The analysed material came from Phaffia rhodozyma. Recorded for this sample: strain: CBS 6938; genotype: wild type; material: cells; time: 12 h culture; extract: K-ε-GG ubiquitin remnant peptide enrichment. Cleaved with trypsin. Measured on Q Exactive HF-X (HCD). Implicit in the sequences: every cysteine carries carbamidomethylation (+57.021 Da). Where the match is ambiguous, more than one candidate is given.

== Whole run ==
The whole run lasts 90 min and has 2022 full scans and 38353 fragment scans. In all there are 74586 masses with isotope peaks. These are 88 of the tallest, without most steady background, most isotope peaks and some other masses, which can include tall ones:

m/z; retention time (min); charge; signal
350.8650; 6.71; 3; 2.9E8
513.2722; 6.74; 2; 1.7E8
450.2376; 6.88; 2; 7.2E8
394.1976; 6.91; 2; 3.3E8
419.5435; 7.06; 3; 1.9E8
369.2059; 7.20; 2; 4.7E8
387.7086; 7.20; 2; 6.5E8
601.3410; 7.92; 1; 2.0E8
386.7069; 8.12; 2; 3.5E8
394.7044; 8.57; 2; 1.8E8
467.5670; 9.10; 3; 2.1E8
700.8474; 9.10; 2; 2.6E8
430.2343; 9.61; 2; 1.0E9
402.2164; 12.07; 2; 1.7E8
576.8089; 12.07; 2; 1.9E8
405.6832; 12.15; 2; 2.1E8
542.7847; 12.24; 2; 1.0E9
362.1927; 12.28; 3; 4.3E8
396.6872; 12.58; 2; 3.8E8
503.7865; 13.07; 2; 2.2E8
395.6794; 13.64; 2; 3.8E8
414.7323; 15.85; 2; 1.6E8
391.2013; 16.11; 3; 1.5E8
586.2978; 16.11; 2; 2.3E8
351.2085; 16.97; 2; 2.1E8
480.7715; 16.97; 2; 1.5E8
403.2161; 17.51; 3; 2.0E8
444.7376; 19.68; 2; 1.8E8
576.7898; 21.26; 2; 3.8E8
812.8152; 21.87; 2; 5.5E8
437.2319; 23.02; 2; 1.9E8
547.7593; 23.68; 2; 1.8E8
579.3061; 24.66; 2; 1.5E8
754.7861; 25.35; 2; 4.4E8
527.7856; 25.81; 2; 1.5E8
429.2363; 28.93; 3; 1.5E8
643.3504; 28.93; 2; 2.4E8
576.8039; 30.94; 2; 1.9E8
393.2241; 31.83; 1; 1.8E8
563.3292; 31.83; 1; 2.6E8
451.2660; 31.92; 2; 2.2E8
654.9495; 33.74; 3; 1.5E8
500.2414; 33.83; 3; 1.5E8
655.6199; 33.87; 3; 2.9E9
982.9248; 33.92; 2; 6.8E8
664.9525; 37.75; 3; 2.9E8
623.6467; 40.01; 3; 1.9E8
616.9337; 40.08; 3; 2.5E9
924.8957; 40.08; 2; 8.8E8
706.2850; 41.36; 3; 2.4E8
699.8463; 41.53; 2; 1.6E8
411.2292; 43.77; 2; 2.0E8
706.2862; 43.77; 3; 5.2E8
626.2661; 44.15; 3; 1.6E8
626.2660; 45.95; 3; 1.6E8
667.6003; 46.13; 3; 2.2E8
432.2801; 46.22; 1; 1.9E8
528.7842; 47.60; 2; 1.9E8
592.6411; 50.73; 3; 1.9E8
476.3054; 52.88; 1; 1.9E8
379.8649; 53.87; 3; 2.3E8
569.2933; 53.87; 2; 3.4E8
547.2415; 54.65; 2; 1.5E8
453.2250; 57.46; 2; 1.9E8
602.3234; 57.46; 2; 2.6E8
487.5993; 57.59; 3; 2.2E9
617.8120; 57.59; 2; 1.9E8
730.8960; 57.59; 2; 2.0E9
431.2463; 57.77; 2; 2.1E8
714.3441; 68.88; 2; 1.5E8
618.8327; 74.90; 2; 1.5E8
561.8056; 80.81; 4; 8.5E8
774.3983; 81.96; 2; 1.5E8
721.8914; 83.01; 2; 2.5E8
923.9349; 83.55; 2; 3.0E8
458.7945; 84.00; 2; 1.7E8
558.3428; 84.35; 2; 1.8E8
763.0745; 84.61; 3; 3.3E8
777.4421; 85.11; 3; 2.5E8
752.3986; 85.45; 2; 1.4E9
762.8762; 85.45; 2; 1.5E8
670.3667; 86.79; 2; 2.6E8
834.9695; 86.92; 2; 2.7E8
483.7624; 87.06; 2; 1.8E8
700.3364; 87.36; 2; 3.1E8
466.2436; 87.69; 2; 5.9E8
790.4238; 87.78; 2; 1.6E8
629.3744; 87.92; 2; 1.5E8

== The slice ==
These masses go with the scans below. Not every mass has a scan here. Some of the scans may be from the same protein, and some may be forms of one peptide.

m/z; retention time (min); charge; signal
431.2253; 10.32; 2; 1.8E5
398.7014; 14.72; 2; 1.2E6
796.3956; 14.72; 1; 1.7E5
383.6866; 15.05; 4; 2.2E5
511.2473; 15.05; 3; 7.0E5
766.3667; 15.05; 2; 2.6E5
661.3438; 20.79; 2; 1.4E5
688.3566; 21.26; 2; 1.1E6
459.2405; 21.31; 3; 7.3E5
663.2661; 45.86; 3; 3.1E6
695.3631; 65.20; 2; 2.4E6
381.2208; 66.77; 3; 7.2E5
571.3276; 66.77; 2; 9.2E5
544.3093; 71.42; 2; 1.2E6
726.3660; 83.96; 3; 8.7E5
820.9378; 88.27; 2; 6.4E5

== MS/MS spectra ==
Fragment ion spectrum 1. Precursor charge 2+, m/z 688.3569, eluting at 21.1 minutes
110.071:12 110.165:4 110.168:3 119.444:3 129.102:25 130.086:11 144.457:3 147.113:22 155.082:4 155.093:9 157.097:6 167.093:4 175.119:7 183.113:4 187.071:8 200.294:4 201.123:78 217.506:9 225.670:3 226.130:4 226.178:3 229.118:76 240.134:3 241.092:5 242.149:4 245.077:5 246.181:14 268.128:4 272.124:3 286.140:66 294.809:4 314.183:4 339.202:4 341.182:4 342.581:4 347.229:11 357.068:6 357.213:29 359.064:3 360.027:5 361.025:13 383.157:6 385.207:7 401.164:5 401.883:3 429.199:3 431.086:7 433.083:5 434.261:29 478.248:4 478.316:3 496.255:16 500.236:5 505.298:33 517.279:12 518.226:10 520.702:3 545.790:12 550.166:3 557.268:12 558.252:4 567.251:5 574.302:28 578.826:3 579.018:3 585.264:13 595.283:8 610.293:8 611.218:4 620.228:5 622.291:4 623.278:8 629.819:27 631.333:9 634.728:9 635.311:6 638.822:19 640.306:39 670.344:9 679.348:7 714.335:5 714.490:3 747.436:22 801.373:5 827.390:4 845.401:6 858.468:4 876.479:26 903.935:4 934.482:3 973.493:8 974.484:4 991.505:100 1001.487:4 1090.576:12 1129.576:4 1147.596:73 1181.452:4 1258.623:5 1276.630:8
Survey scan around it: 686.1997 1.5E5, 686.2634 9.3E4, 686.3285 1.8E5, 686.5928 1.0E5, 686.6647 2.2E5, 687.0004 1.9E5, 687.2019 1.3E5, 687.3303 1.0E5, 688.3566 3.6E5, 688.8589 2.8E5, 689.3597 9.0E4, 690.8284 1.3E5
Candidate: VEGVDEK[GG]ASTVK, 99%
Source protein: Translation initiation factor eIF2B subunit epsilon (A0A0F7SM96, Phaffia rhodozyma)
Peaks accounted for: 129.102 y1-H2O | 130.086 y1-NH3 | 147.113 y1 | 157.097 int GV | 187.071 int EG | 201.123 a2 | 229.118 b2 | 245.077 int DE | 246.181 y2 | 268.128 b3-H2O | 272.124 int GVD | 286.140 b3 | 314.183 int K[GG]A | 347.229 y3 | 357.213 a4 | 385.207 b4 | 401.164 int EGVD | 434.261 y4 | 496.255 y8²⁺ | 500.236 b5 | 505.298 y5 | 545.790 y9²⁺ | 558.252 int DEK[GG]A | 574.302 y10²⁺ | 629.819 y11-H2O²⁺ | 638.822 y11²⁺ | 679.348 prec-H2O²⁺ | 747.436 y6 | 858.468 y7-H2O | 876.479 y7 | 973.493 y8-H2O | 974.484 y8-NH3 | 991.505 y8 | 1090.576 y9 | 1129.576 y10-H2O | 1147.596 y10 | 1258.623 y11-H2O | 1276.630 y11

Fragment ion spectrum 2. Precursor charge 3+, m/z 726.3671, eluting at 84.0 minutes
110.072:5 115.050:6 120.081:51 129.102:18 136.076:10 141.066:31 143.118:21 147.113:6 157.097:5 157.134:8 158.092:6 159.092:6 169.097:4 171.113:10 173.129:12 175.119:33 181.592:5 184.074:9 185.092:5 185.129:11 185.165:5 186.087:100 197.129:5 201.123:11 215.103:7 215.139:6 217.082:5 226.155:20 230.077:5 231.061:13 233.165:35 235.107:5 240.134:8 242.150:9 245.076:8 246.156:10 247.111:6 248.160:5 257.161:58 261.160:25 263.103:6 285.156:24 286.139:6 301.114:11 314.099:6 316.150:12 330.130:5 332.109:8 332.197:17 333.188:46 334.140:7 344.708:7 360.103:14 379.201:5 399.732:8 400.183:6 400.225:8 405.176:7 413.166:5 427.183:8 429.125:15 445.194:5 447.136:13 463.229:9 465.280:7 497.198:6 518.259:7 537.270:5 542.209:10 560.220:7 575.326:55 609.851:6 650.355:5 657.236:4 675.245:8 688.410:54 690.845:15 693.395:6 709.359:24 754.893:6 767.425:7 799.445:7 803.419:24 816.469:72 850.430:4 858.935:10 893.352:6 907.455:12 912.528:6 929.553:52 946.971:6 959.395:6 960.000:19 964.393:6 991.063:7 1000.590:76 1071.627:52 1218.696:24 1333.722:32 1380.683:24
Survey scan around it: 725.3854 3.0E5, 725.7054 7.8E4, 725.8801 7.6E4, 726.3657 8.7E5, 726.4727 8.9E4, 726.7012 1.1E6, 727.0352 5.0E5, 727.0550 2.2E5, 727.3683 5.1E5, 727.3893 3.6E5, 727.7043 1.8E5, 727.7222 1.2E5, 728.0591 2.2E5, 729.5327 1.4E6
Candidate: GGAVDDESLDFAALQIK[GG]SAR, 99%
Source protein: Translation initiation factor eIF2B subunit epsilon (A0A0F7SM96, Phaffia rhodozyma)
Peaks accounted for: 115.050 b2 | 120.081 immonium F | 143.118 int AV-CO | 157.134 int AL-CO | 158.092 a3 | 171.113 int AV | 173.129 int SL-CO | 175.119 y1 | 185.129 int AL | 186.087 b3 | 201.123 int SL | 215.103 int VD | 217.082 int ES | 231.061 int DD | 235.107 int DF-CO | 242.150 int LQ | 245.076 int DE | 246.156 y2 | 257.161 a4 | 263.103 int DF | 285.156 b4 | 286.139 int AVD | 314.099 int DES-H2O | 316.150 int SLD | 330.130 int VDD | 332.109 int DES | 333.188 y3 | 334.140 int DFA | 344.708 y5²⁺ | 360.103 int DDE | 399.732 y6-H2O²⁺ | 400.183 b5 | 400.225 y6-NH3²⁺ | 405.176 int DFAA | 445.194 int DESL | 447.136 int DDES | 465.280 y7²⁺ | 497.198 b6-H2O | 575.326 y4 | 609.851 y10²⁺ | 688.410 y5 | 767.425 y13²⁺ | 799.445 y6-NH3 | 816.469 y6 | 912.528 y7-NH3 | 929.553 y7 | 946.971 y16²⁺ | 959.395 b10 | 1000.590 y8 | 1071.627 y9 | 1218.696 y10 | 1333.722 y11

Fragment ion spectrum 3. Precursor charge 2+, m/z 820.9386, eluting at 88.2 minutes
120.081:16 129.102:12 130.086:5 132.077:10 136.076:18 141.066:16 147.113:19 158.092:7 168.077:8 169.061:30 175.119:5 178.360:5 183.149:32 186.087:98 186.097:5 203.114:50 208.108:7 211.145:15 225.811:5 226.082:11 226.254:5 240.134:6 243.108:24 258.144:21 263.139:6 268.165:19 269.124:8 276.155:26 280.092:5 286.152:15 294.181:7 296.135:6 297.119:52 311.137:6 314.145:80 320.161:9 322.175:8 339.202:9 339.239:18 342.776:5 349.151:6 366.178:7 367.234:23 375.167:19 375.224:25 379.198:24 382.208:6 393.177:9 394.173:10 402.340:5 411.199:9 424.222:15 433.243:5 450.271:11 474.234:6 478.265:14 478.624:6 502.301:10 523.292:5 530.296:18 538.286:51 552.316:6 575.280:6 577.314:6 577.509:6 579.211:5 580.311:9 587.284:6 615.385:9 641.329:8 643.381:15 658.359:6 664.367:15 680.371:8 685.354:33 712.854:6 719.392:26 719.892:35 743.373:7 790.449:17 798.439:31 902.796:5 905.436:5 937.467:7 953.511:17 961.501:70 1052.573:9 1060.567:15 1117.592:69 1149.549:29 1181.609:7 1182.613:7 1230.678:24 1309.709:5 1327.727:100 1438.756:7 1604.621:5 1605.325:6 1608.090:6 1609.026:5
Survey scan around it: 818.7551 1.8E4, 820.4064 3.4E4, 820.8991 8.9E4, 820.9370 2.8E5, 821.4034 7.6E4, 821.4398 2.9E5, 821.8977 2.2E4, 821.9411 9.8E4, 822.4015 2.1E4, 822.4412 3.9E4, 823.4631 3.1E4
Candidate: ANQPLGVYLFYVEK, 99%
Source protein: Predicted PhzC/PhzF-type epimerase (A0A0F7STN5, Phaffia rhodozyma)
Peaks accounted for: 120.081 immonium F | 129.102 y1-H2O | 130.086 y1-NH3 | 136.076 immonium Y | 147.113 y1 | 158.092 a2 | 168.077 b2-H2O | 169.061 b2-NH3 | 183.149 int PL-CO | 186.087 b2 | 211.145 int PL | 243.108 int NQ | 258.144 y2-H2O | 263.139 int VY | 268.165 int PLG | 276.155 y2 | 286.152 a3 | 296.135 b3-H2O | 297.119 b3-NH3 | 311.137 int FY | 314.145 b3 | 320.161 int GVY | 339.202 int QPL | 367.234 int PLGV | 375.224 y3 | 394.173 b4-NH3 | 411.199 b4 | 424.222 int YLF | 433.243 int LGVY | 523.292 int VYLF | 530.296 int PLGVY | 538.286 y4 | 587.284 int YLFY | 643.381 int PLGVYL | 664.367 y11²⁺ | 680.371 b7 | 685.354 y5 | 719.392 y12-H2O²⁺ | 719.892 y12-H2O²⁺ isotope | 798.439 y6 | 961.501 y7 | 1060.567 y8 | 1117.592 y9 | 1230.678 y10 | 1309.709 y11-H2O | 1327.727 y11 | 1438.756 y12-NH3

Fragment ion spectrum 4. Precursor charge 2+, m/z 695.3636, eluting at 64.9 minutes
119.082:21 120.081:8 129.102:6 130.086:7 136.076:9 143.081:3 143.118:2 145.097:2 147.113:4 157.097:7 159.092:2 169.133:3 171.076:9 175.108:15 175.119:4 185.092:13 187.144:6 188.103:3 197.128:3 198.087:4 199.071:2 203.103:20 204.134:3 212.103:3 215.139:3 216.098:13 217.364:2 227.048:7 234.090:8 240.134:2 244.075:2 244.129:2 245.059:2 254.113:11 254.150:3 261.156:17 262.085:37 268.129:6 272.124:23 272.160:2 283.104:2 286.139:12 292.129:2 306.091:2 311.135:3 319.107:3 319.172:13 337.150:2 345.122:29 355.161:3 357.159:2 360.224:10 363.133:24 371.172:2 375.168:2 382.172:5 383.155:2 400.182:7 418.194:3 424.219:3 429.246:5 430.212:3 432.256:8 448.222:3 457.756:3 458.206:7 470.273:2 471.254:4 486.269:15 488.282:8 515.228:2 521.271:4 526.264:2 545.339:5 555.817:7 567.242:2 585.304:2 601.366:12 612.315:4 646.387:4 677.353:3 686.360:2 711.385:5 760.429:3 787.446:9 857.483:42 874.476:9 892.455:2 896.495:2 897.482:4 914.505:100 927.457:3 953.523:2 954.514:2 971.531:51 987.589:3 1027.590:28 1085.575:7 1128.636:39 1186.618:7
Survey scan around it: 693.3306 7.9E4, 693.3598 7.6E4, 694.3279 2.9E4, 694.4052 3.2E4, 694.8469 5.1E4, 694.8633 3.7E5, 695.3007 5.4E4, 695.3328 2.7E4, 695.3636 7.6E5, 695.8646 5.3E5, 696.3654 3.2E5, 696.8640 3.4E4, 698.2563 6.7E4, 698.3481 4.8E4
Candidate: TCTIGPNTLIGSR, 99%
Source protein: Translation initiation factor eIF2B subunit epsilon (A0A0F7SM96, Phaffia rhodozyma)
Peaks accounted for: 175.119 y1 | 187.144 int TI-CO | 188.103 int NT-CO | 197.128 int TI-H2O | 198.087 int NT-H2O | 212.103 int PN | 215.139 int TI | 216.098 int NT | 234.090 a2 | 244.075 b2-H2O | 254.150 int TIG-H2O | 262.085 b2 | 272.160 int TIG | 319.172 y3 | 345.122 b3-H2O | 357.159 int CTI-H2O | 363.133 b3 | 375.168 int CTI | 429.246 y8²⁺ | 432.256 y4 | 457.756 y9²⁺ | 458.206 b4-H2O | 515.228 b5-H2O | 545.339 y5 | 555.817 y11-H2O²⁺ | 646.387 y6 | 686.360 prec-H2O²⁺ | 760.429 y7 | 857.483 y8 | 896.495 y9-H2O | 897.482 y9-NH3 | 914.505 y9 | 1027.590 y10 | 1128.636 y11

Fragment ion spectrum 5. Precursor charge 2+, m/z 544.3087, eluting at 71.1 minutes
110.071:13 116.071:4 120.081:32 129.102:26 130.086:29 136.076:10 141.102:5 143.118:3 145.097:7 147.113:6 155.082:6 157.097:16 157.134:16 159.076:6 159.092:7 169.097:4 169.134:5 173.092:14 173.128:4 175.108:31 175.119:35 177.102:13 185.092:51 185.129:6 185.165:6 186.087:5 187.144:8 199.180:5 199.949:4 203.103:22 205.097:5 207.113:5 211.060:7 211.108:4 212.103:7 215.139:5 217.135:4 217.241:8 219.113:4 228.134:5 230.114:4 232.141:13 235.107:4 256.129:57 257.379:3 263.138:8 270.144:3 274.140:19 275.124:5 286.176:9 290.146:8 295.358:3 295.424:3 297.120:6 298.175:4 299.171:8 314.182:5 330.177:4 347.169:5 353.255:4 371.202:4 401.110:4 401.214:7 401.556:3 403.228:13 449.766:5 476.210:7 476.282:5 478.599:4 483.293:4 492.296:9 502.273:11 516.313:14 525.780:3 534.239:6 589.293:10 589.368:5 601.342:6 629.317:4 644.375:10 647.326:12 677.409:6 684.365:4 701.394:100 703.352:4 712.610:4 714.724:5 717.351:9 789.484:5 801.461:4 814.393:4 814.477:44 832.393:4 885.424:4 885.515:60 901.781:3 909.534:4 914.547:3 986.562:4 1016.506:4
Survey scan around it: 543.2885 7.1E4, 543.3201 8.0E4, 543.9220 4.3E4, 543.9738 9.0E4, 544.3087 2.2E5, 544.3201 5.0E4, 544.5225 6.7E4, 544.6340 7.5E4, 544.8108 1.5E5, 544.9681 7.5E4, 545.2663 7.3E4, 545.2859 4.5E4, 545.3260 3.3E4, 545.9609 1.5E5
Candidate: TTALGQLIDR, 99%
Source protein: Thymidylate kinase (A0A0F7SFT8, Phaffia rhodozyma)
Peaks accounted for: 145.097 int TA-CO | 155.082 int TA-H2O | 157.134 int AL-CO | 173.092 int TA | 175.108 a2 | 175.119 y1 | 185.092 b2-H2O | 185.129 int AL | 186.087 int GQ | 203.103 b2 | 256.129 b3-H2O | 274.140 b3 | 286.176 int TAL | 290.146 y2 | 299.171 int LGQ | 403.228 y3 | 516.313 y4 | 644.375 y5 | 684.365 y6-NH3 | 701.394 y6 | 814.477 y7 | 885.515 y8 | 986.562 y9

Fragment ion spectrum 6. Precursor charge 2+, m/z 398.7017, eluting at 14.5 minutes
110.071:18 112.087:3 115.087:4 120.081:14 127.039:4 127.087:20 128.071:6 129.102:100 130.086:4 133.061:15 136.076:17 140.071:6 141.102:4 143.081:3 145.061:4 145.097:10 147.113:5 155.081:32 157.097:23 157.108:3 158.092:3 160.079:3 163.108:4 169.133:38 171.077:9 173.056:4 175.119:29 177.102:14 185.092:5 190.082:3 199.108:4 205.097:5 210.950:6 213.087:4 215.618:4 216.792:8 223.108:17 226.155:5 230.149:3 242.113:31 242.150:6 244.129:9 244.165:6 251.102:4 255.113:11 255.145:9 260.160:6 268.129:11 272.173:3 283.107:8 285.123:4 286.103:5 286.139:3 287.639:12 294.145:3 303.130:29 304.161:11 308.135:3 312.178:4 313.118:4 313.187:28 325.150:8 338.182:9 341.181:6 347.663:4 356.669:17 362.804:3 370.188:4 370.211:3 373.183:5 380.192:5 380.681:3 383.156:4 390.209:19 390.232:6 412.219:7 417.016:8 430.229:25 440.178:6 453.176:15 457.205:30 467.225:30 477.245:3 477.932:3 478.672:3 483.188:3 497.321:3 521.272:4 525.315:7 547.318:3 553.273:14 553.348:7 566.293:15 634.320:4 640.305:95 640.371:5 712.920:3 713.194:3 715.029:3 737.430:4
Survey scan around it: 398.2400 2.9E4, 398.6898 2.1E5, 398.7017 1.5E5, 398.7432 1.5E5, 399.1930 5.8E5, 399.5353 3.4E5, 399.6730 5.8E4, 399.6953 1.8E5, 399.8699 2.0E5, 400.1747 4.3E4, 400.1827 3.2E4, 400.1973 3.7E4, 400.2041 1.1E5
Candidate: GVSYNTR, 90%
Source protein: Predicted PhzC/PhzF-type epimerase (A0A0F7STN5, Phaffia rhodozyma)
Peaks accounted for: 112.087 immonium R-NH3 | 129.102 a2 | 136.076 immonium Y | 157.097 b2 | 157.108 y1-H2O | 158.092 y1-NH3 | 175.119 y1 | 244.129 b3 | 370.188 y6²⁺ | 373.183 y3-NH3 | 390.209 y3 | 553.273 y4 | 640.305 y5

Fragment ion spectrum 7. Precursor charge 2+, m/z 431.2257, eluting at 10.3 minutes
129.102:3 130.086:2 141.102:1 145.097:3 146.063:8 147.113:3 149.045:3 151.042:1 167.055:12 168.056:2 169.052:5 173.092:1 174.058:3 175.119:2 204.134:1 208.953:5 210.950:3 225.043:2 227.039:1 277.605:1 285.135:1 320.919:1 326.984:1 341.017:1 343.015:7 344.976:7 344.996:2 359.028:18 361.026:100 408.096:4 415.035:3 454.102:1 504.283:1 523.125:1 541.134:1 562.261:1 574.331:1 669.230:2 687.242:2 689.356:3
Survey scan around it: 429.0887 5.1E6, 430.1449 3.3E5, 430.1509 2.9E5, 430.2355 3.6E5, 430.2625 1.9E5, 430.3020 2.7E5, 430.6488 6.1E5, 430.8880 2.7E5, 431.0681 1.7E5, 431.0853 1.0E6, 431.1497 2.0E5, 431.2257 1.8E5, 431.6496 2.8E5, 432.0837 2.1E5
Candidate: TADGQITR, 90%
Source protein: Rhodopsin, retinal binding site (A0A0F7SJJ9, Phaffia rhodozyma)
Peaks accounted for: 145.097 a2 | 173.092 b2 | 175.119 y1 | 574.331 y5 | 689.356 y6

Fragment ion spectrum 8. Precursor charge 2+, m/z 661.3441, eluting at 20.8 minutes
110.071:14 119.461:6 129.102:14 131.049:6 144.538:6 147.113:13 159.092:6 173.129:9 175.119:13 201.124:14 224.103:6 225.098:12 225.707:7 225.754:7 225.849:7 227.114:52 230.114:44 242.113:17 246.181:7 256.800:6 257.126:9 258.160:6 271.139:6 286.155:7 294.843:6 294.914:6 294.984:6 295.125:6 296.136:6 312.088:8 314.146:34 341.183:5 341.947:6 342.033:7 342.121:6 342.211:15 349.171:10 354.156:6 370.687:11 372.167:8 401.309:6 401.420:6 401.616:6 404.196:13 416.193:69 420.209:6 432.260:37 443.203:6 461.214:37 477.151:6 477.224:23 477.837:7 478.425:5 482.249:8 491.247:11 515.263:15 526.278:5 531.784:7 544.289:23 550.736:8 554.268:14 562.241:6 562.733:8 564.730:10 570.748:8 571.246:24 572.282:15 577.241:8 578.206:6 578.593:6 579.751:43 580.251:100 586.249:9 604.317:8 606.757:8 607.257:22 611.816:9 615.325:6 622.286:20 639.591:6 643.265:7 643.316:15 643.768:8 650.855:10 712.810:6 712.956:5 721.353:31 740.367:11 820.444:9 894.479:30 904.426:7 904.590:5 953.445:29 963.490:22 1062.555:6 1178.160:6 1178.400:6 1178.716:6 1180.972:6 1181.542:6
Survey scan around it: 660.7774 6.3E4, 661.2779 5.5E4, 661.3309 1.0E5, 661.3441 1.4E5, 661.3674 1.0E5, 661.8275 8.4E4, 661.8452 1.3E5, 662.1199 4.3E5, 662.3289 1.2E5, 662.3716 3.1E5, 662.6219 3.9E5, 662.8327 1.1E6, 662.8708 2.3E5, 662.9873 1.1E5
Candidate: ASTVK[GG]VMAASDK, 90%
Source protein: Translation initiation factor eIF2B subunit epsilon (A0A0F7SM96, Phaffia rhodozyma)
Peaks accounted for: 129.102 y1-H2O | 147.113 y1 | 242.113 b3-H2O | 341.183 b4-H2O | 349.171 y3 | 420.209 y4 | 482.249 y8²⁺ | 491.247 y5 | 531.784 y9²⁺ | 622.286 y6 | 721.353 y7 | 963.490 y8 | 1062.555 y9

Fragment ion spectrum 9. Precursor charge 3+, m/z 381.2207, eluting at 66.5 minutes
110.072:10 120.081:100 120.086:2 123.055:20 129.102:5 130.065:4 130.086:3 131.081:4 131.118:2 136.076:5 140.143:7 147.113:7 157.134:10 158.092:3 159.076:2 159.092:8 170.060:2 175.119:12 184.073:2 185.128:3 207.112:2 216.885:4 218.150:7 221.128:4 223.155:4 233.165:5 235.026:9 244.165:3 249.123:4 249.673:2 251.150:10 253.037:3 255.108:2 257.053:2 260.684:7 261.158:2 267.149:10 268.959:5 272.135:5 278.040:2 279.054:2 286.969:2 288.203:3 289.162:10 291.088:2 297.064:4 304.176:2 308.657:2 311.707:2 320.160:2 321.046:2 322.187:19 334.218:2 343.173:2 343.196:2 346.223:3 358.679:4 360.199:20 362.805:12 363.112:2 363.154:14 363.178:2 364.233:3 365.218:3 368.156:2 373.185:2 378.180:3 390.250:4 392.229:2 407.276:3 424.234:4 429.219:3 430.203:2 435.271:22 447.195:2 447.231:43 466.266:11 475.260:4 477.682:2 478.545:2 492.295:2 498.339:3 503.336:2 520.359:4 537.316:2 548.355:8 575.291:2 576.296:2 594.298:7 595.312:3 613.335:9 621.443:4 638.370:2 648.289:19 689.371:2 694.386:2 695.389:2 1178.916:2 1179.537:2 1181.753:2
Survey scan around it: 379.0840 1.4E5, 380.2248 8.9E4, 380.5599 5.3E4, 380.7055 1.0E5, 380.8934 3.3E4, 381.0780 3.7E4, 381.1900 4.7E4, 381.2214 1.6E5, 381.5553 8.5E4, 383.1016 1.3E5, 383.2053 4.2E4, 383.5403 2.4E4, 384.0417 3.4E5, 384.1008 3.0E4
Candidate: AIHLLFSANR, 99%
Source protein: Thymidylate kinase (A0A0F7SFT8, Phaffia rhodozyma)
Peaks accounted for: 110.072 immonium H | 120.081 immonium F | 131.081 int SA-CO | 157.134 a2 | 158.092 y1-NH3 | 159.076 int SA | 175.119 y1 | 185.128 b2 | 223.155 int IH-CO | 233.165 int LF-CO | 251.150 int IH | 261.158 int LF | 272.135 y2-NH3 | 289.162 y2 | 304.176 b3-H2O | 322.187 b3 | 343.173 y3-NH3 | 360.199 y3 | 364.233 int IHL | 407.276 a4 | 429.219 y4-H2O | 430.203 y4-NH3 | 435.271 b4 | 447.231 y4 | 520.359 a5 | 548.355 b5 | 594.298 y5 | 689.371 y6-H2O

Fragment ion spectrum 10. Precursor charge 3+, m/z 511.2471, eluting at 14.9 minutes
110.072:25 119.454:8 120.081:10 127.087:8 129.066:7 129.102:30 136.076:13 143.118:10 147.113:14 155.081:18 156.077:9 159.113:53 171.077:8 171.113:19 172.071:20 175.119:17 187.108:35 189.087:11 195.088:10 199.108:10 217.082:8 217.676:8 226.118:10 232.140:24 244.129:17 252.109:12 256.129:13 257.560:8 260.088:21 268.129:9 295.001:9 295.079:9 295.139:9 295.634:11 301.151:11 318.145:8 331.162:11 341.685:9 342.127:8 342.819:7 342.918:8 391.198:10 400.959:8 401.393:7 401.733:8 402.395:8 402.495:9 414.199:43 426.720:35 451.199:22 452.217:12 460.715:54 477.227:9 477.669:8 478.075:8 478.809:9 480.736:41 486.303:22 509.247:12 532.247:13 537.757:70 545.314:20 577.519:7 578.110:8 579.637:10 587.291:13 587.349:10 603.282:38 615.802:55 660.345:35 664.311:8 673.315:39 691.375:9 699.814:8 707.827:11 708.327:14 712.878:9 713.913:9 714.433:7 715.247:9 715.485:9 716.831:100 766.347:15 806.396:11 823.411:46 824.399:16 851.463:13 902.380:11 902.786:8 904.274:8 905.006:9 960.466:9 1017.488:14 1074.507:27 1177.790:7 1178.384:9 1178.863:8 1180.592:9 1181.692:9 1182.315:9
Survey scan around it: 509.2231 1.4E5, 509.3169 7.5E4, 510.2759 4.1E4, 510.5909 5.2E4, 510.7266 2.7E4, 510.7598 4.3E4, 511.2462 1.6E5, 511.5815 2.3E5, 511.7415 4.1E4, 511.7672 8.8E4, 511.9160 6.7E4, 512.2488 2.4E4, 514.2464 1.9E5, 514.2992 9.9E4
Candidate: VSDGVGGHYDQK[GG]R, 99%
Source protein: Rhodopsin, retinal binding site (A0A0F7SJJ9, Phaffia rhodozyma)
Peaks accounted for: 110.072 immonium H | 136.076 immonium Y | 159.113 a2 | 175.119 y1 | 187.108 b2 | 195.088 int GH | 252.109 int GGH | 260.088 int SDG | 480.736 y6²⁺ | 509.247 y7²⁺ | 537.757 y8²⁺ | 545.314 y3 | 587.291 y9²⁺ | 615.802 y10²⁺ | 660.345 y4 | 664.311 y11-H2O²⁺ | 673.315 y11²⁺ | 707.827 y12-H2O²⁺ | 708.327 y12-H2O²⁺ isotope | 716.831 y12²⁺ | 823.411 y5 | 960.466 y6 | 1017.488 y7 | 1074.507 y8

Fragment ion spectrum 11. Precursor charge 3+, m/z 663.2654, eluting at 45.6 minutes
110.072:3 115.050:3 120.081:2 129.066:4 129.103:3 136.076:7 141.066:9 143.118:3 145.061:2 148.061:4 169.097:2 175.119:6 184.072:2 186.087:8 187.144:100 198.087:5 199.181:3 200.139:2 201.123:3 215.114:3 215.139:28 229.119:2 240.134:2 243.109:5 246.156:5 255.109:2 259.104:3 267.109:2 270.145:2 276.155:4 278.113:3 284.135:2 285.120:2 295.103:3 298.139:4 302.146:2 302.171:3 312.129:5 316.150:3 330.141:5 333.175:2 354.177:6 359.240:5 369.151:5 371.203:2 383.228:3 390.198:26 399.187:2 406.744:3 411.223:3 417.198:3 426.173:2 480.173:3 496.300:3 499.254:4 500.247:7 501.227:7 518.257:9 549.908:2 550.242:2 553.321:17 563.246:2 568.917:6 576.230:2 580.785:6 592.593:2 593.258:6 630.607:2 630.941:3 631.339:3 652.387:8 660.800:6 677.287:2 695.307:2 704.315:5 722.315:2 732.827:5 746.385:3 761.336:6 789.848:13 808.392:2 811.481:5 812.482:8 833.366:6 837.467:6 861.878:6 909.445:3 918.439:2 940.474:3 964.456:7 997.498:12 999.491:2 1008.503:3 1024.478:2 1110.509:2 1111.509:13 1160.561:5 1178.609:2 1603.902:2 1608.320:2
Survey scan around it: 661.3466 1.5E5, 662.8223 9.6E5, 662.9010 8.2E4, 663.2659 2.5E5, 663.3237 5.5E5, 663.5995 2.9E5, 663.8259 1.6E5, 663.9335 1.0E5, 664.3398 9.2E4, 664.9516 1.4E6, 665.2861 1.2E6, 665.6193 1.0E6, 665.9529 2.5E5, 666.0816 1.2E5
Candidate: not identified

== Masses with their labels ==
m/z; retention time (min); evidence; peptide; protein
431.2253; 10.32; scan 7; TADGQITR; Rhodopsin, retinal binding site (A0A0F7SJJ9)
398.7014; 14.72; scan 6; GVSYNTR; Predicted PhzC/PhzF-type epimerase (A0A0F7STN5)
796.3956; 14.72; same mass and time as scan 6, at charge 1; GVSYNTR; Predicted PhzC/PhzF-type epimerase (A0A0F7STN5)
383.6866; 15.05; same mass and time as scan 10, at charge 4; VSDGVGGHYDQK[GG]R; Rhodopsin, retinal binding site (A0A0F7SJJ9)
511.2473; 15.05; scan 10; VSDGVGGHYDQK[GG]R; Rhodopsin, retinal binding site (A0A0F7SJJ9)
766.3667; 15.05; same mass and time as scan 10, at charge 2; VSDGVGGHYDQK[GG]R; Rhodopsin, retinal binding site (A0A0F7SJJ9)
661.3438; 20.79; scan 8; ASTVK[GG]VMAASDK; Translation initiation factor eIF2B subunit epsilon (A0A0F7SM96)
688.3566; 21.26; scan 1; VEGVDEK[GG]ASTVK; Translation initiation factor eIF2B subunit epsilon (A0A0F7SM96)
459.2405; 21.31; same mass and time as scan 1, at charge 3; VEGVDEK[GG]ASTVK; Translation initiation factor eIF2B subunit epsilon (A0A0F7SM96)
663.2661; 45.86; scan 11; not assigned; -
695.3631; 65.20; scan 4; TCTIGPNTLIGSR; Translation initiation factor eIF2B subunit epsilon (A0A0F7SM96)
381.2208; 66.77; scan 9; AIHLLFSANR; Thymidylate kinase (A0A0F7SFT8)
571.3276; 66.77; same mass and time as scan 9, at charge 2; AIHLLFSANR; Thymidylate kinase (A0A0F7SFT8)
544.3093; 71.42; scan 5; TTALGQLIDR; Thymidylate kinase (A0A0F7SFT8)
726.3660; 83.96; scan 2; GGAVDDESLDFAALQIK[GG]SAR; Translation initiation factor eIF2B subunit epsilon (A0A0F7SM96)
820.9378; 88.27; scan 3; ANQPLGVYLFYVEK; Predicted PhzC/PhzF-type epimerase (A0A0F7STN5)

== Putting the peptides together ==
- Scans 1, 2, 4 and 8: 4 peptides of Translation initiation factor eIF2B subunit epsilon (A0A0F7SM96, Phaffia rhodozyma). These scans cover residues 336-348, 577-596 and 618-636 of its 750 residues.
- Scans 3 and 6: 2 peptides of Predicted PhzC/PhzF-type epimerase (A0A0F7STN5, Phaffia rhodozyma). These scans cover residues 68-74 and 213-226 of its 324 residues.
- Scans 5 and 9: 2 peptides of Thymidylate kinase (A0A0F7SFT8, Phaffia rhodozyma). These scans cover residues 57-66 and 81-90 of its 228 residues.
- Scans 7 and 10: 2 peptides of Rhodopsin, retinal binding site (A0A0F7SJJ9, Phaffia rhodozyma). These scans cover residues 95-102 and 266-278 of its 326 residues.